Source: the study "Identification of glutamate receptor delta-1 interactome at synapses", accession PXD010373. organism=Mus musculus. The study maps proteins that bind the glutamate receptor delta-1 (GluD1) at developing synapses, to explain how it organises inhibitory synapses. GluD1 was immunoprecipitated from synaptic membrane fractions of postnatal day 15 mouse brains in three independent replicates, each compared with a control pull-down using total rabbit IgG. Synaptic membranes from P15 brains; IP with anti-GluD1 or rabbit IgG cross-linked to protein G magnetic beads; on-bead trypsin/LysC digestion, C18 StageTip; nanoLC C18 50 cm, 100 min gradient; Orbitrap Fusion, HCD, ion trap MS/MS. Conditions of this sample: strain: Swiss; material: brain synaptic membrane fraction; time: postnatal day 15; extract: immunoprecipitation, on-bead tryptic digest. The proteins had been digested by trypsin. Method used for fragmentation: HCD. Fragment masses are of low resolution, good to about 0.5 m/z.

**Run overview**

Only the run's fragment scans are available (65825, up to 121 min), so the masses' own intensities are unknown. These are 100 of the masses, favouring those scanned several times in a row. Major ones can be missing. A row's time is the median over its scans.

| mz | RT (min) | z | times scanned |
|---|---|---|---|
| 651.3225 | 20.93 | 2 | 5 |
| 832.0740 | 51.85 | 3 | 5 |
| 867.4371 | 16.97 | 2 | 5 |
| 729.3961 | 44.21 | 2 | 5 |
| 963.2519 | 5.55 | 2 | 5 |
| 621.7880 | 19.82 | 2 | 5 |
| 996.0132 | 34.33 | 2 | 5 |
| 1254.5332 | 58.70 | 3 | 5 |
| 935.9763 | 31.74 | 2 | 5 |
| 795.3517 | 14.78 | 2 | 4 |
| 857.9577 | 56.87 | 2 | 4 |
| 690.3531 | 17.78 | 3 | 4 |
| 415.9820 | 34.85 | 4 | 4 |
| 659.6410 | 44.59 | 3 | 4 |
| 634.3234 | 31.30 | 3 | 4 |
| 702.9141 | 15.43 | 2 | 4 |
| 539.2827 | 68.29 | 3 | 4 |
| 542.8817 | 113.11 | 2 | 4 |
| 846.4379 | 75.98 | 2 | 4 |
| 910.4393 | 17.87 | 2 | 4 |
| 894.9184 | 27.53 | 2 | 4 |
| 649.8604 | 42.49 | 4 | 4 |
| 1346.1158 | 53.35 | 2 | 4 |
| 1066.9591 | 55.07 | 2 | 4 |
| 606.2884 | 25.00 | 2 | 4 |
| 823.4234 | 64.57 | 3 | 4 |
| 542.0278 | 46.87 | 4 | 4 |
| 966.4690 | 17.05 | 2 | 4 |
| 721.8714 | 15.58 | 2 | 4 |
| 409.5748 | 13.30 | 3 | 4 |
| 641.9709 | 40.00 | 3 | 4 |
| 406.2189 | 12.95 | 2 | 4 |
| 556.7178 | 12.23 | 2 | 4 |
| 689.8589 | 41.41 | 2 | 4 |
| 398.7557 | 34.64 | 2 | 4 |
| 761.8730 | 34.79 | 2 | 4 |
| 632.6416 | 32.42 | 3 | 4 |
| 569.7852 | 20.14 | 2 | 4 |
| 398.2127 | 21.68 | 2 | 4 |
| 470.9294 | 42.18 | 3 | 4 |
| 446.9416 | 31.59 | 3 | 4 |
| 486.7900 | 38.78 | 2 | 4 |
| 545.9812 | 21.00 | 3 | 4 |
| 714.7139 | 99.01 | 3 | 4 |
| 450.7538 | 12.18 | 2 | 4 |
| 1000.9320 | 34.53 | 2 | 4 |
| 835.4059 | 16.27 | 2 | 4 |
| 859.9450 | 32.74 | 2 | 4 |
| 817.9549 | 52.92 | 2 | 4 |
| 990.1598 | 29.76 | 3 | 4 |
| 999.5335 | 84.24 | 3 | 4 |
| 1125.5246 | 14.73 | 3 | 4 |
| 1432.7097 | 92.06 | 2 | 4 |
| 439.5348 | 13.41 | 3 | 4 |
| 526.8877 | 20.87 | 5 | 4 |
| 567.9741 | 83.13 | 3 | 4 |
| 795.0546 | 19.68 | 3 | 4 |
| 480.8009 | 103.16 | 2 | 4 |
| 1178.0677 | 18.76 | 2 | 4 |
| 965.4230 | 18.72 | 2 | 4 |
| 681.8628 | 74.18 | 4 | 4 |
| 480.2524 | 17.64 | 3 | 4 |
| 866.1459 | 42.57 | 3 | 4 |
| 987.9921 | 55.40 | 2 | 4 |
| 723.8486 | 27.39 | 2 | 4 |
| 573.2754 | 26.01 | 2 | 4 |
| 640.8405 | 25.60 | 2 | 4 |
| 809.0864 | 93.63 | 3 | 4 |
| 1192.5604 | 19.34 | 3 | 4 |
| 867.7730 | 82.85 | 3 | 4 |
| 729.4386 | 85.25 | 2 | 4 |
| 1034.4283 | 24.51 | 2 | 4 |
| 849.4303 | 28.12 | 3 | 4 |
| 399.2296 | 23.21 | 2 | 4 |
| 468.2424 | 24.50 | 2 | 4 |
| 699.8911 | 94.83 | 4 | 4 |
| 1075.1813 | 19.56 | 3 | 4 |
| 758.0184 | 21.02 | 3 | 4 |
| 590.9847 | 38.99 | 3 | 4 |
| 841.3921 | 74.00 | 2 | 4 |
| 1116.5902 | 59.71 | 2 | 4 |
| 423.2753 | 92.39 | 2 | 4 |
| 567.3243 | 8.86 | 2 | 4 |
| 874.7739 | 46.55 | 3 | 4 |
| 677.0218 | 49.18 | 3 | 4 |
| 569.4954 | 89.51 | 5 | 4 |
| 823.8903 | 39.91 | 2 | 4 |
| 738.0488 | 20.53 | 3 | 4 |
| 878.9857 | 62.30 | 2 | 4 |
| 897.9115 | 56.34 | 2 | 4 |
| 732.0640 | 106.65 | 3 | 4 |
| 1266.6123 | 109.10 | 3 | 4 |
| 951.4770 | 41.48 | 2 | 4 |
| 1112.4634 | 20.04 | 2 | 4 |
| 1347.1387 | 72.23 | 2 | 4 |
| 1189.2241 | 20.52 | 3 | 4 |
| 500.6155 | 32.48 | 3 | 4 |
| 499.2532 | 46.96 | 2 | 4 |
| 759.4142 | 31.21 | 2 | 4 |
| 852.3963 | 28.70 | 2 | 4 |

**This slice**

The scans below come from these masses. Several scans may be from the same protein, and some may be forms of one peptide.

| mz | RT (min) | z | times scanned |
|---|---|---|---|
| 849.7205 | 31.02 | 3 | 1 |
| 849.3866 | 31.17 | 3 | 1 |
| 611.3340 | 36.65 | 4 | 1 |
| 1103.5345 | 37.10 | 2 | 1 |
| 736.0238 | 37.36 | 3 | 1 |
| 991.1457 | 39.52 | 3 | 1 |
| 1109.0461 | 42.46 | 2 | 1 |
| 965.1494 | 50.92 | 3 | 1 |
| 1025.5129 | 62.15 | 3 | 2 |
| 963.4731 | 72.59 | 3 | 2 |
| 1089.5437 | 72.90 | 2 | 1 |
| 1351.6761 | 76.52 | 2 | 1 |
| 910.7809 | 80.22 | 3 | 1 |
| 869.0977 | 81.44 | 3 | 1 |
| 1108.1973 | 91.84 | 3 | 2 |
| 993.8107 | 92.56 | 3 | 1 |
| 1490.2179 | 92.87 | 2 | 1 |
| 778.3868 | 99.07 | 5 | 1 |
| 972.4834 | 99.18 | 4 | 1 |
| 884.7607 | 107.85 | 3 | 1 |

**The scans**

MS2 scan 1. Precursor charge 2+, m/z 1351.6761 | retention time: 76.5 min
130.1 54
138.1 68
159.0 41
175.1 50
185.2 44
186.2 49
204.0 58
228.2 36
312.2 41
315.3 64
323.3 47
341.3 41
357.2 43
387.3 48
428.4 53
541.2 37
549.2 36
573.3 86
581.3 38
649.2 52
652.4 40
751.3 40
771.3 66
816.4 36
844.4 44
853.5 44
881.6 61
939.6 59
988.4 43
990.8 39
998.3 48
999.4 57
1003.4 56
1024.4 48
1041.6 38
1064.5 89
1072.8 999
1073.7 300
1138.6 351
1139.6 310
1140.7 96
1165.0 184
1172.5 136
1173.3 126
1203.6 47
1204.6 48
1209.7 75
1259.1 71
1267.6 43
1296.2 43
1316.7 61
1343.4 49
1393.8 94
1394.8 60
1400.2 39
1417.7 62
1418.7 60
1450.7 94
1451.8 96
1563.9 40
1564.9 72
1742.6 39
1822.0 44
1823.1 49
Interpreted peaks: 175.1: y1; 387.3: y3; 573.3: y4; 1041.6: y8; 1138.6: y9; 1209.7: y10; 1393.8: y12; 1450.7: y13; 1563.9: y14; 1822.0: y18; 1072.8: y21++; 1165.0: y23++; 881.6: b9; 1564.9: b18; 228.2: b3-H2O; 357.2: b4-H2O; 541.2: b6-H2O; 853.5: a9; 1394.8: y12 isotope; 1451.8: y13 isotope; 1823.1: y18 isotope
Proposed sequence: TGSEPSPPQGGGSLGPSAPPEEIWVLR [0.99]

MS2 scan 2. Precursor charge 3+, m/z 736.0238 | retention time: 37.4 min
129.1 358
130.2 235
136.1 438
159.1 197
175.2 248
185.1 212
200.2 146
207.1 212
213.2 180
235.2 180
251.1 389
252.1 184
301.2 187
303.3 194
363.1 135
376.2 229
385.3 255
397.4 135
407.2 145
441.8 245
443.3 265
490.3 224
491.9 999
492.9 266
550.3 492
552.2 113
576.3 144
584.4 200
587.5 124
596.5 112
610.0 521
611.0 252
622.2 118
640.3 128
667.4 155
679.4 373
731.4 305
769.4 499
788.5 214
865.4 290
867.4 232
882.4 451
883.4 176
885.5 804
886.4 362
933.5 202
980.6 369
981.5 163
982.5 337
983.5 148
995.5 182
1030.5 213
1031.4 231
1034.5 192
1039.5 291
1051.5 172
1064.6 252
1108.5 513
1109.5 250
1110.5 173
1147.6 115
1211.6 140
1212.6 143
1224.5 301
Interpreted peaks: 175.2: y1; 490.3: y4; 731.4: y7; 788.5: y8; 885.5: y9; 443.3: y9++; 982.5: y10; 491.9: y10++; 1039.5: y11; 1211.6: y13; 251.1: b2; 213.2: b4++; 640.3: b6; 769.4: b7; 385.3: b7++; 882.4: b8; 441.8: b8++; 995.5: b9; 584.4: b11++; 1224.5: b12; 376.2: y3-NH3; 867.4: y9-H2O; 407.2: b4-H2O; 622.2: b6-H2O; 865.4: b8-NH3; 1034.5: b10-H2O; 883.4: b8 isotope; 886.4: y9 isotope; 983.5: y10 isotope
Proposed sequence: HISSSQELLGDGPPGPGSPMSR [0.99]

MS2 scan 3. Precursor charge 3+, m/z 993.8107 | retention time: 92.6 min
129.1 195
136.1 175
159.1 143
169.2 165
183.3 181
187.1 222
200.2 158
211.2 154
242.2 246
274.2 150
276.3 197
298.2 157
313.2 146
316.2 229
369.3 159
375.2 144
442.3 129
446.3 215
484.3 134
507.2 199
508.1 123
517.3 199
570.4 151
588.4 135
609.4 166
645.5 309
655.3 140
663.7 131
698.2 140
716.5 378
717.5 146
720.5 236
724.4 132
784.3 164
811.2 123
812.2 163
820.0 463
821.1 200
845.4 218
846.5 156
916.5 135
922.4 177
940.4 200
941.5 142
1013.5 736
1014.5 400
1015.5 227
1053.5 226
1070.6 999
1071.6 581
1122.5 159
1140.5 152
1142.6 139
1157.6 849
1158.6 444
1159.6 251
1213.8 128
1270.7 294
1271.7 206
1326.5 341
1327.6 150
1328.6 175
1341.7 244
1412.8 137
Interpreted peaks: 276.3: y2; 375.2: y3; 446.3: y4; 517.3: y5; 588.4: y6; 645.5: y7; 716.5: y8; 845.4: y9; 916.5: y10; 1013.5: y11; 1070.6: y12; 1157.6: y13; 1270.7: y14; 1341.7: y15; 1412.8: y16; 609.4: b5; 724.4: b6; 940.4: b8; 1053.5: b9; 1140.5: b10; 1326.5: b12; 720.5: b13++; 820.0: b15++; 129.1: y1-H2O; 570.4: y6-H2O; 316.2: b3-H2O; 922.4: b8-H2O; 1122.5: b10-H2O; 811.2: b7 or b15-H2O++; 717.5: y8 isotope; 941.5: b8 isotope; 1014.5: y11 isotope; 1071.6: y12 isotope; 1158.6: y13 isotope; 1271.7: y14 isotope; 1327.6: b12 isotope
Proposed sequence: MTTFQDSELSGELQAALSGPAEAGAAAVEK [0.99]

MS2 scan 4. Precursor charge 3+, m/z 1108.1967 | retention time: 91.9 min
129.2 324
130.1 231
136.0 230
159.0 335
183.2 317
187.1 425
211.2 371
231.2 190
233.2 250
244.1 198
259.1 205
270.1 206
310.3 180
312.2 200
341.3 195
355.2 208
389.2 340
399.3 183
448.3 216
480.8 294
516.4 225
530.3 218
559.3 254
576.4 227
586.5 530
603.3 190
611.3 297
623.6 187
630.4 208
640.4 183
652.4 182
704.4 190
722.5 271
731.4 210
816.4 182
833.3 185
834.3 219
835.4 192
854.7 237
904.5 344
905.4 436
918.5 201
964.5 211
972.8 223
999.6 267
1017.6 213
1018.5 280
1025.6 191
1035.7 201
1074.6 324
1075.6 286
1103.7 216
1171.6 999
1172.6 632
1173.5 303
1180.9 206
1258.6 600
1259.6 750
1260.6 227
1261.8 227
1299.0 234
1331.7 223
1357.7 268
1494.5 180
Interpreted peaks: 448.3: y3; 576.4: y4; 704.4: y5; 833.3: y6; 904.5: y7; 1074.6: y9; 1171.6: y10; 586.5: y10++; 1258.6: y11; 1357.7: y12; 389.2: b3; 722.5: b6; 129.2: y1-H2O; 559.3: y4-NH3; 816.4: y6-NH3; 999.6: y8-H2O; 918.5: b8-H2O; 1018.5: b9-NH3; 233.2: a2; 1017.6: y8 or b9-H2O; 1035.7: b9 or y18-H2O++; 136.0: Imm-Y; 159.0: Imm-W; 1172.6: y10 isotope
Proposed sequence: FIQYGILTVAEQDDQEDVSPGLAEQQWDK [0.99]

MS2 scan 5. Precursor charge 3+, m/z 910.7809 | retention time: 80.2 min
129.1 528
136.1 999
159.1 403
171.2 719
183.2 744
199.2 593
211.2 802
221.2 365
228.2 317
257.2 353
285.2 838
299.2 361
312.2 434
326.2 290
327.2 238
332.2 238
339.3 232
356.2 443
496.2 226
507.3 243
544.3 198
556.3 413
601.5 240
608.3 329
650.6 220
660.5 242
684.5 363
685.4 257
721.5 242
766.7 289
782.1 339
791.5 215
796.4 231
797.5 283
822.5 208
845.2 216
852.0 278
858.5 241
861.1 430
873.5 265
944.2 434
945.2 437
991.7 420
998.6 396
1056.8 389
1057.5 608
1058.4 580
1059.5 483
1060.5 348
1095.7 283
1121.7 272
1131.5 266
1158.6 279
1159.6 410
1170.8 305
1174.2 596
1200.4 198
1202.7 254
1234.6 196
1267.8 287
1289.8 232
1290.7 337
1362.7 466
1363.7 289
Interpreted peaks: 507.3: y5; 608.3: y6; 721.5: y7; 858.5: y8; 1059.5: y10; 1158.6: y11; 1362.7: y13; 782.1: y15++; 861.1: y17++; 991.7: y19++; 1056.8: y20++; 1174.2: y22++; 129.1: b2; 228.2: b3; 285.2: b4; 852.0: y17-H2O++; 1121.7: y21-H2O++; 1060.5: y10 isotope; 1363.7: y13 isotope
Proposed sequence: GAVGVSFMFNGTSLGFVNSHLTSGSEK [0.99]

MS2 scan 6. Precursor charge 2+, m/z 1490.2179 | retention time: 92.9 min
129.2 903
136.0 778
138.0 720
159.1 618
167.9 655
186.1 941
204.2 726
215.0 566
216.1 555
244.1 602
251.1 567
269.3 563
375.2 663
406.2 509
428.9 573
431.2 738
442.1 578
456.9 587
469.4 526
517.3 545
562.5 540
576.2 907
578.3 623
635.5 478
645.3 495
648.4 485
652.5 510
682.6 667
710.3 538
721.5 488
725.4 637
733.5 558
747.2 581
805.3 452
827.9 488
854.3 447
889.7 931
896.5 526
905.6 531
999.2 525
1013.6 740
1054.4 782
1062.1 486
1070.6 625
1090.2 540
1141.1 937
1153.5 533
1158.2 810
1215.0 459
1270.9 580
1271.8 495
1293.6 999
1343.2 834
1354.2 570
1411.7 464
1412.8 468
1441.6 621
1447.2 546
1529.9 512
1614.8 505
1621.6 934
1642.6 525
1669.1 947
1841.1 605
Same neutral mass as scan 3, in a different charge state and at about the same time. Shared peaks include that scan's y3, y5, y7, y11, y12, y14 and y16.
Interpreted peaks: 375.2: y3; 517.3: y5; 645.3: y7; 1013.6: y11; 1070.6: y12; 1270.9: y14; 1412.8: y16; 129.2: y1-H2O; 215.0: b2-H2O; 1271.8: y14 isotope
Proposed sequence: MTTFQDSELSGELQAALSGPAEAGAAAVEK [0.90]

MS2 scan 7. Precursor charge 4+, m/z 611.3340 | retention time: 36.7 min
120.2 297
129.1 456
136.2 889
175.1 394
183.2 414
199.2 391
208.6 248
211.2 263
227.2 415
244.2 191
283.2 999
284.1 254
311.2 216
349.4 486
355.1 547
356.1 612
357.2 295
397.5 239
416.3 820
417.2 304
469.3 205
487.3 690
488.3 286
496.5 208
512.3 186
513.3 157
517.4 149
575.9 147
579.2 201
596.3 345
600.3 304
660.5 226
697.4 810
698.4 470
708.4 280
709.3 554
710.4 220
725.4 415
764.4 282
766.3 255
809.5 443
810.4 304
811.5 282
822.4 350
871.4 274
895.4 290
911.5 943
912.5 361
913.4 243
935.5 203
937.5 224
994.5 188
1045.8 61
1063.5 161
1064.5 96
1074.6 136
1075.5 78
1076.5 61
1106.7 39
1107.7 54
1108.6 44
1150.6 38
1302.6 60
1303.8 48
Interpreted peaks: 175.1: y1; 416.3: y4; 208.6: y4++; 487.3: y5; 600.3: y6; 697.4: y7; 349.4: y7++; 912.5: y9; 709.3: b7; 355.1: b7++; 822.4: b8; 935.5: b9; 1063.5: b10; 596.3: b11++; 766.3: b14++; 809.5: b15++; 469.3: y5-H2O; 895.4: y9-NH3; 1302.6: b12-H2O; 244.2: y2-H2O or y5++; 417.2: y4 isotope; 488.3: y5 isotope; 698.4: y7 isotope; 710.4: b7 isotope; 913.4: y9 isotope; 1064.5: b10 isotope
Proposed sequence: GLSEHNALLQKEPLSQPLAPGSR [0.99]

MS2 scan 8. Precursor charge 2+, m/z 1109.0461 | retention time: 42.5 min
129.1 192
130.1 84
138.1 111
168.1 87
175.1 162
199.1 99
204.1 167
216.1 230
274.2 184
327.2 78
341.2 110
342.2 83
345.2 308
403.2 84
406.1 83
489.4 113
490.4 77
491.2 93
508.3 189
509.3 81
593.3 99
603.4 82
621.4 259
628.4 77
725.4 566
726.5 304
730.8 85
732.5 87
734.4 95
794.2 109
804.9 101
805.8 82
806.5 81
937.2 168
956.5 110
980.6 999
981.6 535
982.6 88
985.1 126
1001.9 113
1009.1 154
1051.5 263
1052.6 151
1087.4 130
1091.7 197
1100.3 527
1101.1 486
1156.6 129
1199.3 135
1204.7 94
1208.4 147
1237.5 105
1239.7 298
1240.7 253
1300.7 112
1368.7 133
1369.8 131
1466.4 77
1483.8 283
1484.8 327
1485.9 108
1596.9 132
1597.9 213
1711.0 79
Interpreted peaks: 175.1: y1; 274.2: y2; 403.2: y3; 628.4: y5; 725.4: y6; 980.6: y9; 1051.5: y10; 1239.7: y12; 1368.7: y13; 1483.8: y14; 1596.9: y15; 937.2: y17++; 216.1: b2; 345.2: b3; 508.3: b4; 621.4: b5; 734.4: b6; 1237.5: b11; 199.1: b2-NH3; 327.2: b3-H2O; 491.2: b4-NH3; 603.4: b5-H2O; 593.3: a5; 1100.3: parent-H2O++; 509.3: b4 isotope; 726.5: y6 isotope; 981.6: y9 isotope; 1052.6: y10 isotope; 1240.7: y12 isotope; 1369.8: y13 isotope; 1484.8: y14 isotope
Proposed sequence: SQEYLLDEGMAPGTPPKEVR [0.99]

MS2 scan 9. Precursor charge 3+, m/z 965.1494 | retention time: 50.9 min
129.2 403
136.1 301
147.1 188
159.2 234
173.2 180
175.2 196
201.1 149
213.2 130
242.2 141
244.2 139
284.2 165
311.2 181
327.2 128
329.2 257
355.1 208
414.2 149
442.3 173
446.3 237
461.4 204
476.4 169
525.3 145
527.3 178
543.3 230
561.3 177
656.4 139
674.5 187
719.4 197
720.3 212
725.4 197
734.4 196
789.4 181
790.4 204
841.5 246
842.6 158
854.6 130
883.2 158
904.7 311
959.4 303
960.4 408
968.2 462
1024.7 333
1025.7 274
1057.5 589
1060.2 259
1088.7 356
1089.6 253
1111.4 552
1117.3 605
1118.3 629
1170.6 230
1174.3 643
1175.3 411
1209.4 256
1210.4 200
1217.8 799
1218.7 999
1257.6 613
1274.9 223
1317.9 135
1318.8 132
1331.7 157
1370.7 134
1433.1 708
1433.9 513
Interpreted peaks: 175.2: y1; 461.4: y4; 734.4: y6; 789.4: y14++; 968.2: y17++; 1024.7: y18++; 1060.2: y19++; 1088.7: y20++; 1117.3: y21++; 1174.3: y22++; 1217.8: y23++; 1317.9: y25++; 242.2: b3-H2O; 329.2: b4-H2O; 442.3: b5-H2O; 1170.6: b13-H2O
Proposed sequence: SATSLSNGGAIQTQESGIKESLSWGTQR [0.90]

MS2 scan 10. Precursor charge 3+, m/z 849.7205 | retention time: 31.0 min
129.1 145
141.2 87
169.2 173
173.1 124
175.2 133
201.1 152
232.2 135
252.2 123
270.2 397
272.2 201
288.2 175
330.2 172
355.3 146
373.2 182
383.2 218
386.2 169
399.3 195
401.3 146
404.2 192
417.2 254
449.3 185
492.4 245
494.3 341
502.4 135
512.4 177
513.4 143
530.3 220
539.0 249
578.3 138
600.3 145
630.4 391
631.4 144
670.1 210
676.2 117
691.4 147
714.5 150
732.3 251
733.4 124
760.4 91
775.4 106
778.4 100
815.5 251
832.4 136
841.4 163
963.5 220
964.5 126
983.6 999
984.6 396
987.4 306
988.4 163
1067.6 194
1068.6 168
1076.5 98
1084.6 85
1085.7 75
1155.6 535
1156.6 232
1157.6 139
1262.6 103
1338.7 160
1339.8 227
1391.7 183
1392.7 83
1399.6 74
Interpreted peaks: 175.2: y1; 232.2: y2; 676.2: y6; 775.4: y7; 987.4: y9; 494.3: y9++; 1155.6: y11; 578.3: y11++; 1399.6: y13; 691.4: b7; 778.4: b8; 963.5: b10; 1076.5: b11; 539.0: b11++; 1262.6: b13; 1391.7: b14; 330.2: y3-NH3; 401.3: b4-NH3; 760.4: b8-H2O; 832.4: b9-NH3; 129.1: a1; 964.5: b10 isotope; 988.4: y9 isotope; 1156.6: y11 isotope; 1392.7: b14 isotope
Proposed sequence: RSSSAMASANLADEPAPDVEAEDGR via the M+1 peak [0.99]

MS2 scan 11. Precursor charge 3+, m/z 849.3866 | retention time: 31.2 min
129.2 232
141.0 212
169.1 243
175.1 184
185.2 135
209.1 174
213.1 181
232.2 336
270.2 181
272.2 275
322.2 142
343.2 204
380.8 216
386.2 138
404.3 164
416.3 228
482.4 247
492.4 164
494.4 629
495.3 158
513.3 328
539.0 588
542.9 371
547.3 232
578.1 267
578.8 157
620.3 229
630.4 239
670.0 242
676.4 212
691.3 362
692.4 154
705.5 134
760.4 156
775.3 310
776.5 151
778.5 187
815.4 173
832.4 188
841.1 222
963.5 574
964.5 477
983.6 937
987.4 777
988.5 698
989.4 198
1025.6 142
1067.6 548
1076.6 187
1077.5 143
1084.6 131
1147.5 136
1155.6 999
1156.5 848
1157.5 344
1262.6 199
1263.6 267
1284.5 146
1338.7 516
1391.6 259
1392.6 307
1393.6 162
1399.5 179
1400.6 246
Interpreted peaks: 175.1: y1; 232.2: y2; 547.3: y5; 676.4: y6; 775.3: y7; 987.4: y9; 494.4: y9++; 1155.6: y11; 1284.5: y12; 1399.5: y13; 620.3: b6; 691.3: b7; 778.5: b8; 963.5: b10; 482.4: b10++; 1076.6: b11; 539.0: b11++; 1147.5: b12; 1262.6: b13; 1391.6: b14; 760.4: b8-H2O; 832.4: b9-NH3; 129.2: a1; 692.4: b7 isotope; 776.5: y7 isotope; 1077.5: b11 isotope; 1156.5: y11 isotope
Proposed sequence: RSSSAMASANLADEPAPDVEAEDGR [0.99]

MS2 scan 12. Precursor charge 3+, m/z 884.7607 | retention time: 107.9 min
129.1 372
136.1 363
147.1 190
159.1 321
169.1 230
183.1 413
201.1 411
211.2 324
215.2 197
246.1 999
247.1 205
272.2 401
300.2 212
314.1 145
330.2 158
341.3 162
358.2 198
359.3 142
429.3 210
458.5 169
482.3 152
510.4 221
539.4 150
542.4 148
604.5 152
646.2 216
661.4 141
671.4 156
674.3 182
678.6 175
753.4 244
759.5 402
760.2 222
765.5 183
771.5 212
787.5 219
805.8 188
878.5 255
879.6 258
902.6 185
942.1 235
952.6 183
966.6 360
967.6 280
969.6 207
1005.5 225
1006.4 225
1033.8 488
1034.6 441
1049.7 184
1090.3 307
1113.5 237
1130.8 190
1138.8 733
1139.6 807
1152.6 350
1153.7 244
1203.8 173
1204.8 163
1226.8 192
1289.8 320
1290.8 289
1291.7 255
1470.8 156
Interpreted peaks: 201.1: y3++; 1005.5: y9; 1152.6: y10; 1289.8: y11; 1033.8: y18++; 1090.3: y19++; 1138.8: y20++; 759.5: y20+++; 246.1: b2; 674.3: b6; 1153.7: y10 isotope; 1290.8: y11 isotope
Proposed sequence: MNMPISNEDMTVHFTSTLMALIR [0.90]

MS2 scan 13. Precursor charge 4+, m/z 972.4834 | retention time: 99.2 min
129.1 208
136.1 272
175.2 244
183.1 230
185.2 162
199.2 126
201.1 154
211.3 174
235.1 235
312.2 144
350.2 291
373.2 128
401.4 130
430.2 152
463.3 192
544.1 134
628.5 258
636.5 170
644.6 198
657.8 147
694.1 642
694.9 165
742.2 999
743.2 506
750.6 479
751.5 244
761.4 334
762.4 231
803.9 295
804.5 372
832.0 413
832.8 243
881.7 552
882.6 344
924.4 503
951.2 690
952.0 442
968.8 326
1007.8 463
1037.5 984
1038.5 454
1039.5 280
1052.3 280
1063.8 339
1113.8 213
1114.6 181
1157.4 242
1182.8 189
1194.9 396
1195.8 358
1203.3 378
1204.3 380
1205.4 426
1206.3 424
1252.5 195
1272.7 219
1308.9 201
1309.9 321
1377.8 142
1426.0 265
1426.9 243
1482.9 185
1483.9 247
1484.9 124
Interpreted peaks: 175.2: y1; 401.4: y3; 201.1: y3++; 544.1: y8++; 1272.7: y10; 1482.9: y12; 742.2: y12++; 1063.8: y18++; 1194.9: y20++; 1308.9: y22++; 1426.0: y24++; 951.2: y24+++; 373.2: b3; 761.4: b7; 924.4: b8; 1037.5: b9; 636.5: b11++; 694.1: b12++; 750.6: b13++; 832.0: b14++; 881.7: b15++; 1203.3: b21++; 136.1: Imm-Y; 1038.5: b9 isotope
Proposed sequence: TRDDSADYIPHDIYVIGTQEDPLGEKEWLELLR [0.99]

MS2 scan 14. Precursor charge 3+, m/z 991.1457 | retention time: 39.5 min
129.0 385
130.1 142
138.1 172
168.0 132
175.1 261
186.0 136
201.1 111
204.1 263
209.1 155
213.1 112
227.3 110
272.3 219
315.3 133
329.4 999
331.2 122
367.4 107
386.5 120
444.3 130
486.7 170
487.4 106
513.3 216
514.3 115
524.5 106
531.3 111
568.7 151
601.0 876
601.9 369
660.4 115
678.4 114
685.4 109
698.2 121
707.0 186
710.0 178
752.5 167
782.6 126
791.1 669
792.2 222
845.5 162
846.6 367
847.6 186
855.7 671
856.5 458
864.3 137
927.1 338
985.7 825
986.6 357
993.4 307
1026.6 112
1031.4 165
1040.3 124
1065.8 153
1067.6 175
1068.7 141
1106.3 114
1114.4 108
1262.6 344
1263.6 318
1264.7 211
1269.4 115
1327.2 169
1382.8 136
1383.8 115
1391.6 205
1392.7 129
Against scan 11, this peptide measures about 425.28 Da heavier. Shared peaks include scan 11's b13, b14 and y1. Moved by the same mass, divided by the ion's charge: scan 11's y9++ to 707.0 (y13++ here).
Interpreted peaks: 175.1: y1; 444.3: y4; 329.4: y6++; 601.0: y11++; 707.0: y13++; 791.1: y15++; 855.7: y16++; 1262.6: b13; 1391.6: b14; 927.1: b19-H2O++; 129.0: a1; 331.2: y3 or b3; 1263.6: b13 isotope; 1392.7: b14 isotope
Proposed sequence: RSSSAMASANLADEPAPDVEAEDGRLGVR [0.90]

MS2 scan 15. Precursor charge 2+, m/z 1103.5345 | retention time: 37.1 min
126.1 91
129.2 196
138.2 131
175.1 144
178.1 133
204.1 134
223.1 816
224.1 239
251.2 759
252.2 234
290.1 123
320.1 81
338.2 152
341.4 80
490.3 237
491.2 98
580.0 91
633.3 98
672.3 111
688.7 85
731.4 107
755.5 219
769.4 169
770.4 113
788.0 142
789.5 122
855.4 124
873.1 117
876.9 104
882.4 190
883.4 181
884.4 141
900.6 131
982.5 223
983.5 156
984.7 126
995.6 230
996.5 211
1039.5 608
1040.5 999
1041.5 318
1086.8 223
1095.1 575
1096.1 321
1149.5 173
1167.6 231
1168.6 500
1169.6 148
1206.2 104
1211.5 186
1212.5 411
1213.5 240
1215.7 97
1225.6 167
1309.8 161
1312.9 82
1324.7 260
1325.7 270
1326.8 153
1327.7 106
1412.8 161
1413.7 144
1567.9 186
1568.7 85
The same neutral mass as scan 2, in a different charge state and at about the same time. The peaks in common include scan 2's b8, b9, y1, y4, y7, y10, y11 and y13.
Interpreted peaks: 175.1: y1; 490.3: y4; 731.4: y7; 982.5: y10; 1039.5: y11; 1211.5: y13; 1324.7: y14; 251.2: b2; 338.2: b3; 769.4: b7; 882.4: b8; 995.6: b9; 1167.6: b11; 320.1: b3-H2O; 1149.5: b11-H2O; 223.1: a2; 491.2: y4 isotope; 983.5: y10 isotope; 1325.7: y14 isotope
Proposed sequence: HISSSQELLGDGPPGPGSPMSR [0.99]

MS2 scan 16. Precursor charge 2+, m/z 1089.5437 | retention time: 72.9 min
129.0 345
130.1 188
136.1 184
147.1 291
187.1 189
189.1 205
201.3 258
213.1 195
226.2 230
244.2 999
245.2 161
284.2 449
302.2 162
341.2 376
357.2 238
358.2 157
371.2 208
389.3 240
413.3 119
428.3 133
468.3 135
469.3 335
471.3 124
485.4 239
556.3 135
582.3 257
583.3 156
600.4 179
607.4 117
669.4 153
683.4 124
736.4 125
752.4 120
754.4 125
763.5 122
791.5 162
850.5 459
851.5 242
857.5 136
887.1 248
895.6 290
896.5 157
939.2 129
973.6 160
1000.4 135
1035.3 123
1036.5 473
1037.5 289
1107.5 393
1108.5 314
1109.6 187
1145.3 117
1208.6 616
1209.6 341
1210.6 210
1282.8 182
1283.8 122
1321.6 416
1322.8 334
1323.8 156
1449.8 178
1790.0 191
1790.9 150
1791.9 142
Interpreted peaks: 147.1: y1; 244.2: y2; 357.2: y3; 485.4: y4; 600.4: y5; 763.5: y6; 850.5: y7; 1036.5: y8; 1107.5: y9; 1208.6: y10; 1321.6: y11; 1449.8: y12; 1790.0: y15; 895.6: y15++; 939.2: y16++; 189.1: b2; 302.2: b3; 389.3: b4; 857.5: b8; 129.0: y1-H2O; 226.2: y2-H2O; 582.3: y5-H2O; 284.2: b3-H2O; 371.2: b4-H2O; 468.3: y4-NH3 or b5-H2O; 136.1: Imm-Y; 851.5: y7 isotope; 1037.5: y8 isotope; 1108.5: y9 isotope; 1209.6: y10 isotope; 1322.8: y11 isotope; 1790.9: y15 isotope
Proposed sequence: STLSPDQQLTAWSYDQLPK [0.99]

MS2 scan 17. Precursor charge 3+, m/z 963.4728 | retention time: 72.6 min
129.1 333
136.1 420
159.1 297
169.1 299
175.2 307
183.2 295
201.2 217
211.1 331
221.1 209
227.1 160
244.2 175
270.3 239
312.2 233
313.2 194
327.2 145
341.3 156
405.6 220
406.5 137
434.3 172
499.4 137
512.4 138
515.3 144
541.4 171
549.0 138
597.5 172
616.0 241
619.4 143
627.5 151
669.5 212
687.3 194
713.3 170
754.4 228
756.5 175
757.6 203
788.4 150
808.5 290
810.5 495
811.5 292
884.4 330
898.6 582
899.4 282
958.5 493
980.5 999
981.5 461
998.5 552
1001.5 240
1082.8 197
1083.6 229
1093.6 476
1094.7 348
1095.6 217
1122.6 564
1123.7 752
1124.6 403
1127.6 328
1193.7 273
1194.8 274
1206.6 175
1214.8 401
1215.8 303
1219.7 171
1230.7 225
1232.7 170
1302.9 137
Interpreted peaks: 175.2: y1; 312.2: y5++; 808.5: y7; 980.5: y9; 1093.6: y10; 1230.7: y11; 616.0: y11++; 884.4: b7; 998.5: b8; 898.6: b14++; 270.3: y2-H2O; 327.2: y3-H2O; 756.5: b6 or b12-H2O++; 159.1: Imm-W; 981.5: y9 isotope; 1094.7: y10 isotope
Proposed sequence: ERELNNQNPWTFEHIATANMFGIR [0.90]

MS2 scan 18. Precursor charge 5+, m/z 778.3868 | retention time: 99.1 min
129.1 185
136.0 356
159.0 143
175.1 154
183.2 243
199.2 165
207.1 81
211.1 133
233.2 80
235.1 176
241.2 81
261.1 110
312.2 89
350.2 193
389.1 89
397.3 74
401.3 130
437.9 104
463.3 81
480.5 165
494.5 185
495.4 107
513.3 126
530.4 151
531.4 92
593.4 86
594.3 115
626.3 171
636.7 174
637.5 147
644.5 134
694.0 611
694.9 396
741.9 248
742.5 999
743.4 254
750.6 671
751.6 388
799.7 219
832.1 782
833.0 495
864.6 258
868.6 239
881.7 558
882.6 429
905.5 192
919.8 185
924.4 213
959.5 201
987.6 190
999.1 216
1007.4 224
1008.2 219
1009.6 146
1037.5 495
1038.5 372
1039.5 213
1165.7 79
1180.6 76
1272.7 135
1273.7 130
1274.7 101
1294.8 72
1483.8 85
Interpreted peaks: 175.1: y1; 401.3: y3; 530.4: y4; 1272.7: y10; 799.7: y13++; 924.4: b8; 1037.5: b9; 694.0: b12++; 750.6: b13++; 832.1: b14++; 881.7: b15++; 513.3: y4-NH3; 241.2: b2-NH3; 1009.6: a9; 636.7: b11++ or y10++; 136.0: Imm-Y; 159.0: Imm-W; 1038.5: b9 isotope; 1273.7: y10 isotope
Proposed sequence: TRDDSADYIPHDIYVIGTQ(deam)EDPLGEKEWLELLR [0.35]

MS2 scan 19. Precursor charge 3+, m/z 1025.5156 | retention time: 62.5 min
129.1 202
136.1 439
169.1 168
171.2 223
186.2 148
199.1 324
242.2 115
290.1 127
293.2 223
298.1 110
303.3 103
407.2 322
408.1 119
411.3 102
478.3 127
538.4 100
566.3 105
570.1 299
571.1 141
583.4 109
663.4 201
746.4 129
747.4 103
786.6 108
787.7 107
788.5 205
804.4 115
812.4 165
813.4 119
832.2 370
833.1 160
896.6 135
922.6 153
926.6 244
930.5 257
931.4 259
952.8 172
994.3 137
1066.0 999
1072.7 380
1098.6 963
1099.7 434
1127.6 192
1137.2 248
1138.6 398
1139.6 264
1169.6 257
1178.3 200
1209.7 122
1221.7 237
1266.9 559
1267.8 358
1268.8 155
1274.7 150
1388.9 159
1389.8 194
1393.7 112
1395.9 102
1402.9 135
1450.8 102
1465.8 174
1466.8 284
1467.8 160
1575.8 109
Interpreted peaks: 1138.6: y9; 570.1: y9++; 1209.7: y10; 1450.8: y13; 1072.7: y21++; 129.1: b2; 746.4: b8; 930.5: b10; 812.4: b18++; 1066.0: b24++; 926.6: y7-H2O; 832.2: b19-H2O++; 1393.7: y12 or b29++; 1139.6: y9 isotope
Proposed sequence: AGSRTGSEPSPPQGGGSLGPSAPPEEIWVLR via the M+1 peak [0.90]

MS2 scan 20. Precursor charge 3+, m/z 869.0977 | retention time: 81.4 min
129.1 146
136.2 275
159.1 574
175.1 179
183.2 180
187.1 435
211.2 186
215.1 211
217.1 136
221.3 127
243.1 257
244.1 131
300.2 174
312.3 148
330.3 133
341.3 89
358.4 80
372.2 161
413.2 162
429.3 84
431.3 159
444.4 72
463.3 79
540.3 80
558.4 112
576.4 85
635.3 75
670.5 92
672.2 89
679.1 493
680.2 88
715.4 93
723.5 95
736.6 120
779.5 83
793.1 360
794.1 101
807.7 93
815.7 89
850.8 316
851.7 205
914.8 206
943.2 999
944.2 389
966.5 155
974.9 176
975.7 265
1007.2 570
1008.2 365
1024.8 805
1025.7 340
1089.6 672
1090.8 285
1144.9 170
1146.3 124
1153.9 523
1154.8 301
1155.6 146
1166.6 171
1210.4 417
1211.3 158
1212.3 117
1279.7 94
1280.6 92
Interpreted peaks: 175.1: y1; 715.4: y6; 358.4: y6++; 444.4: y8++; 679.1: y12++; 736.6: y13++; 793.1: y14++; 850.8: y15++; 914.8: y16++; 943.2: y17++; 1024.8: y18++; 1153.9: y20++; 1210.4: y21++; 187.1: b2; 300.2: b3; 429.3: b4; 540.3: b5-H2O; 159.1: a2; 558.4: b5 or y10++; 136.2: Imm-Y
Proposed sequence: SVLEEYGQDLDQLVEGDRVGVER [0.99]

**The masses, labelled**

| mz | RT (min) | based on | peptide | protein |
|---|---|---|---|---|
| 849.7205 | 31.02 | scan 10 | RSSSAMASANLADEPAPDVEAEDGR via the M+1 peak | Caskin1 |
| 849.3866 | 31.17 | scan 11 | RSSSAMASANLADEPAPDVEAEDGR | Caskin1 |
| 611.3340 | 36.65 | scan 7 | GLSEHNALLQKEPLSQPLAPGSR | Cacna1b |
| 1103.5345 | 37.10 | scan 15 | HISSSQELLGDGPPGPGSPMSR | Caskin1 |
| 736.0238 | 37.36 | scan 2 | HISSSQELLGDGPPGPGSPMSR | Caskin1 |
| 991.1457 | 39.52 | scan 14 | RSSSAMASANLADEPAPDVEAEDGRLGVR | Caskin1 |
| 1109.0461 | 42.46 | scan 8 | SQEYLLDEGMAPGTPPKEVR | Caskin1 |
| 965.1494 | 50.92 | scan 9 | SATSLSNGGAIQTQESGIKESLSWGTQR | Cacna1b |
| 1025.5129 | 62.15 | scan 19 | AGSRTGSEPSPPQGGGSLGPSAPPEEIWVLR via the M+1 peak | Caskin1 |
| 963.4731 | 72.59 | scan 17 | ERELNNQNPWTFEHIATANMFGIR | Mrpl16 |
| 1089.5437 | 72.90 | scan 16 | STLSPDQQLTAWSYDQLPK | Inpp5d |
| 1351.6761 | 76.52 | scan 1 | TGSEPSPPQGGGSLGPSAPPEEIWVLR | Caskin1 |
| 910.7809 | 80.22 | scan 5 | GAVGVSFMFNGTSLGFVNSHLTSGSEK | Inpp5d |
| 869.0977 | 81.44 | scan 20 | SVLEEYGQDLDQLVEGDRVGVER | Neurl4 |
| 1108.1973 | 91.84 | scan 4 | FIQYGILTVAEQDDQEDVSPGLAEQQWDK | Gpam |
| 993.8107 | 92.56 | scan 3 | MTTFQDSELSGELQAALSGPAEAGAAAVEK | Caskin1 |
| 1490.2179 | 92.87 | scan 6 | MTTFQDSELSGELQAALSGPAEAGAAAVEK | Caskin1 |
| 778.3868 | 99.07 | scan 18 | TRDDSADYIPHDIYVIGTQ(deam)EDPLGEKEWLELLR (only a guess) | Inpp5d, if the peptide is right |
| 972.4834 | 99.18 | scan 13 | TRDDSADYIPHDIYVIGTQEDPLGEKEWLELLR | Inpp5d |
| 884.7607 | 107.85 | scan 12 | MNMPISNEDMTVHFTSTLMALIR | Cacna1b |

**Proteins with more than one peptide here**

- Scans 1, 2, 3, 6, 8, 10, 11, 14, 15 and 19: 7 peptides of Caskin-1 (Caskin1, Q6P9K8). These scans cover residues 349-379, 653-682, 706-747 and 954-982 of its 1431 residues.
- Scans 5, 13 and 16: 3 peptides of Phosphatidylinositol 3,4,5-trisphosphate 5-phosphatase 1 (Inpp5d, Q9ES52). These scans cover residues 437-469, 525-551 and 932-950 of its 1191 residues. Scan 18 may belong here too.
- Scans 7, 9 and 12: 3 peptides of Voltage-dependent N-type calcium channel subunit alpha-1B (Cacna1b, O55017). These scans cover residues 1769-1791, 1907-1934 and 2219-2241 of its 2327 residues.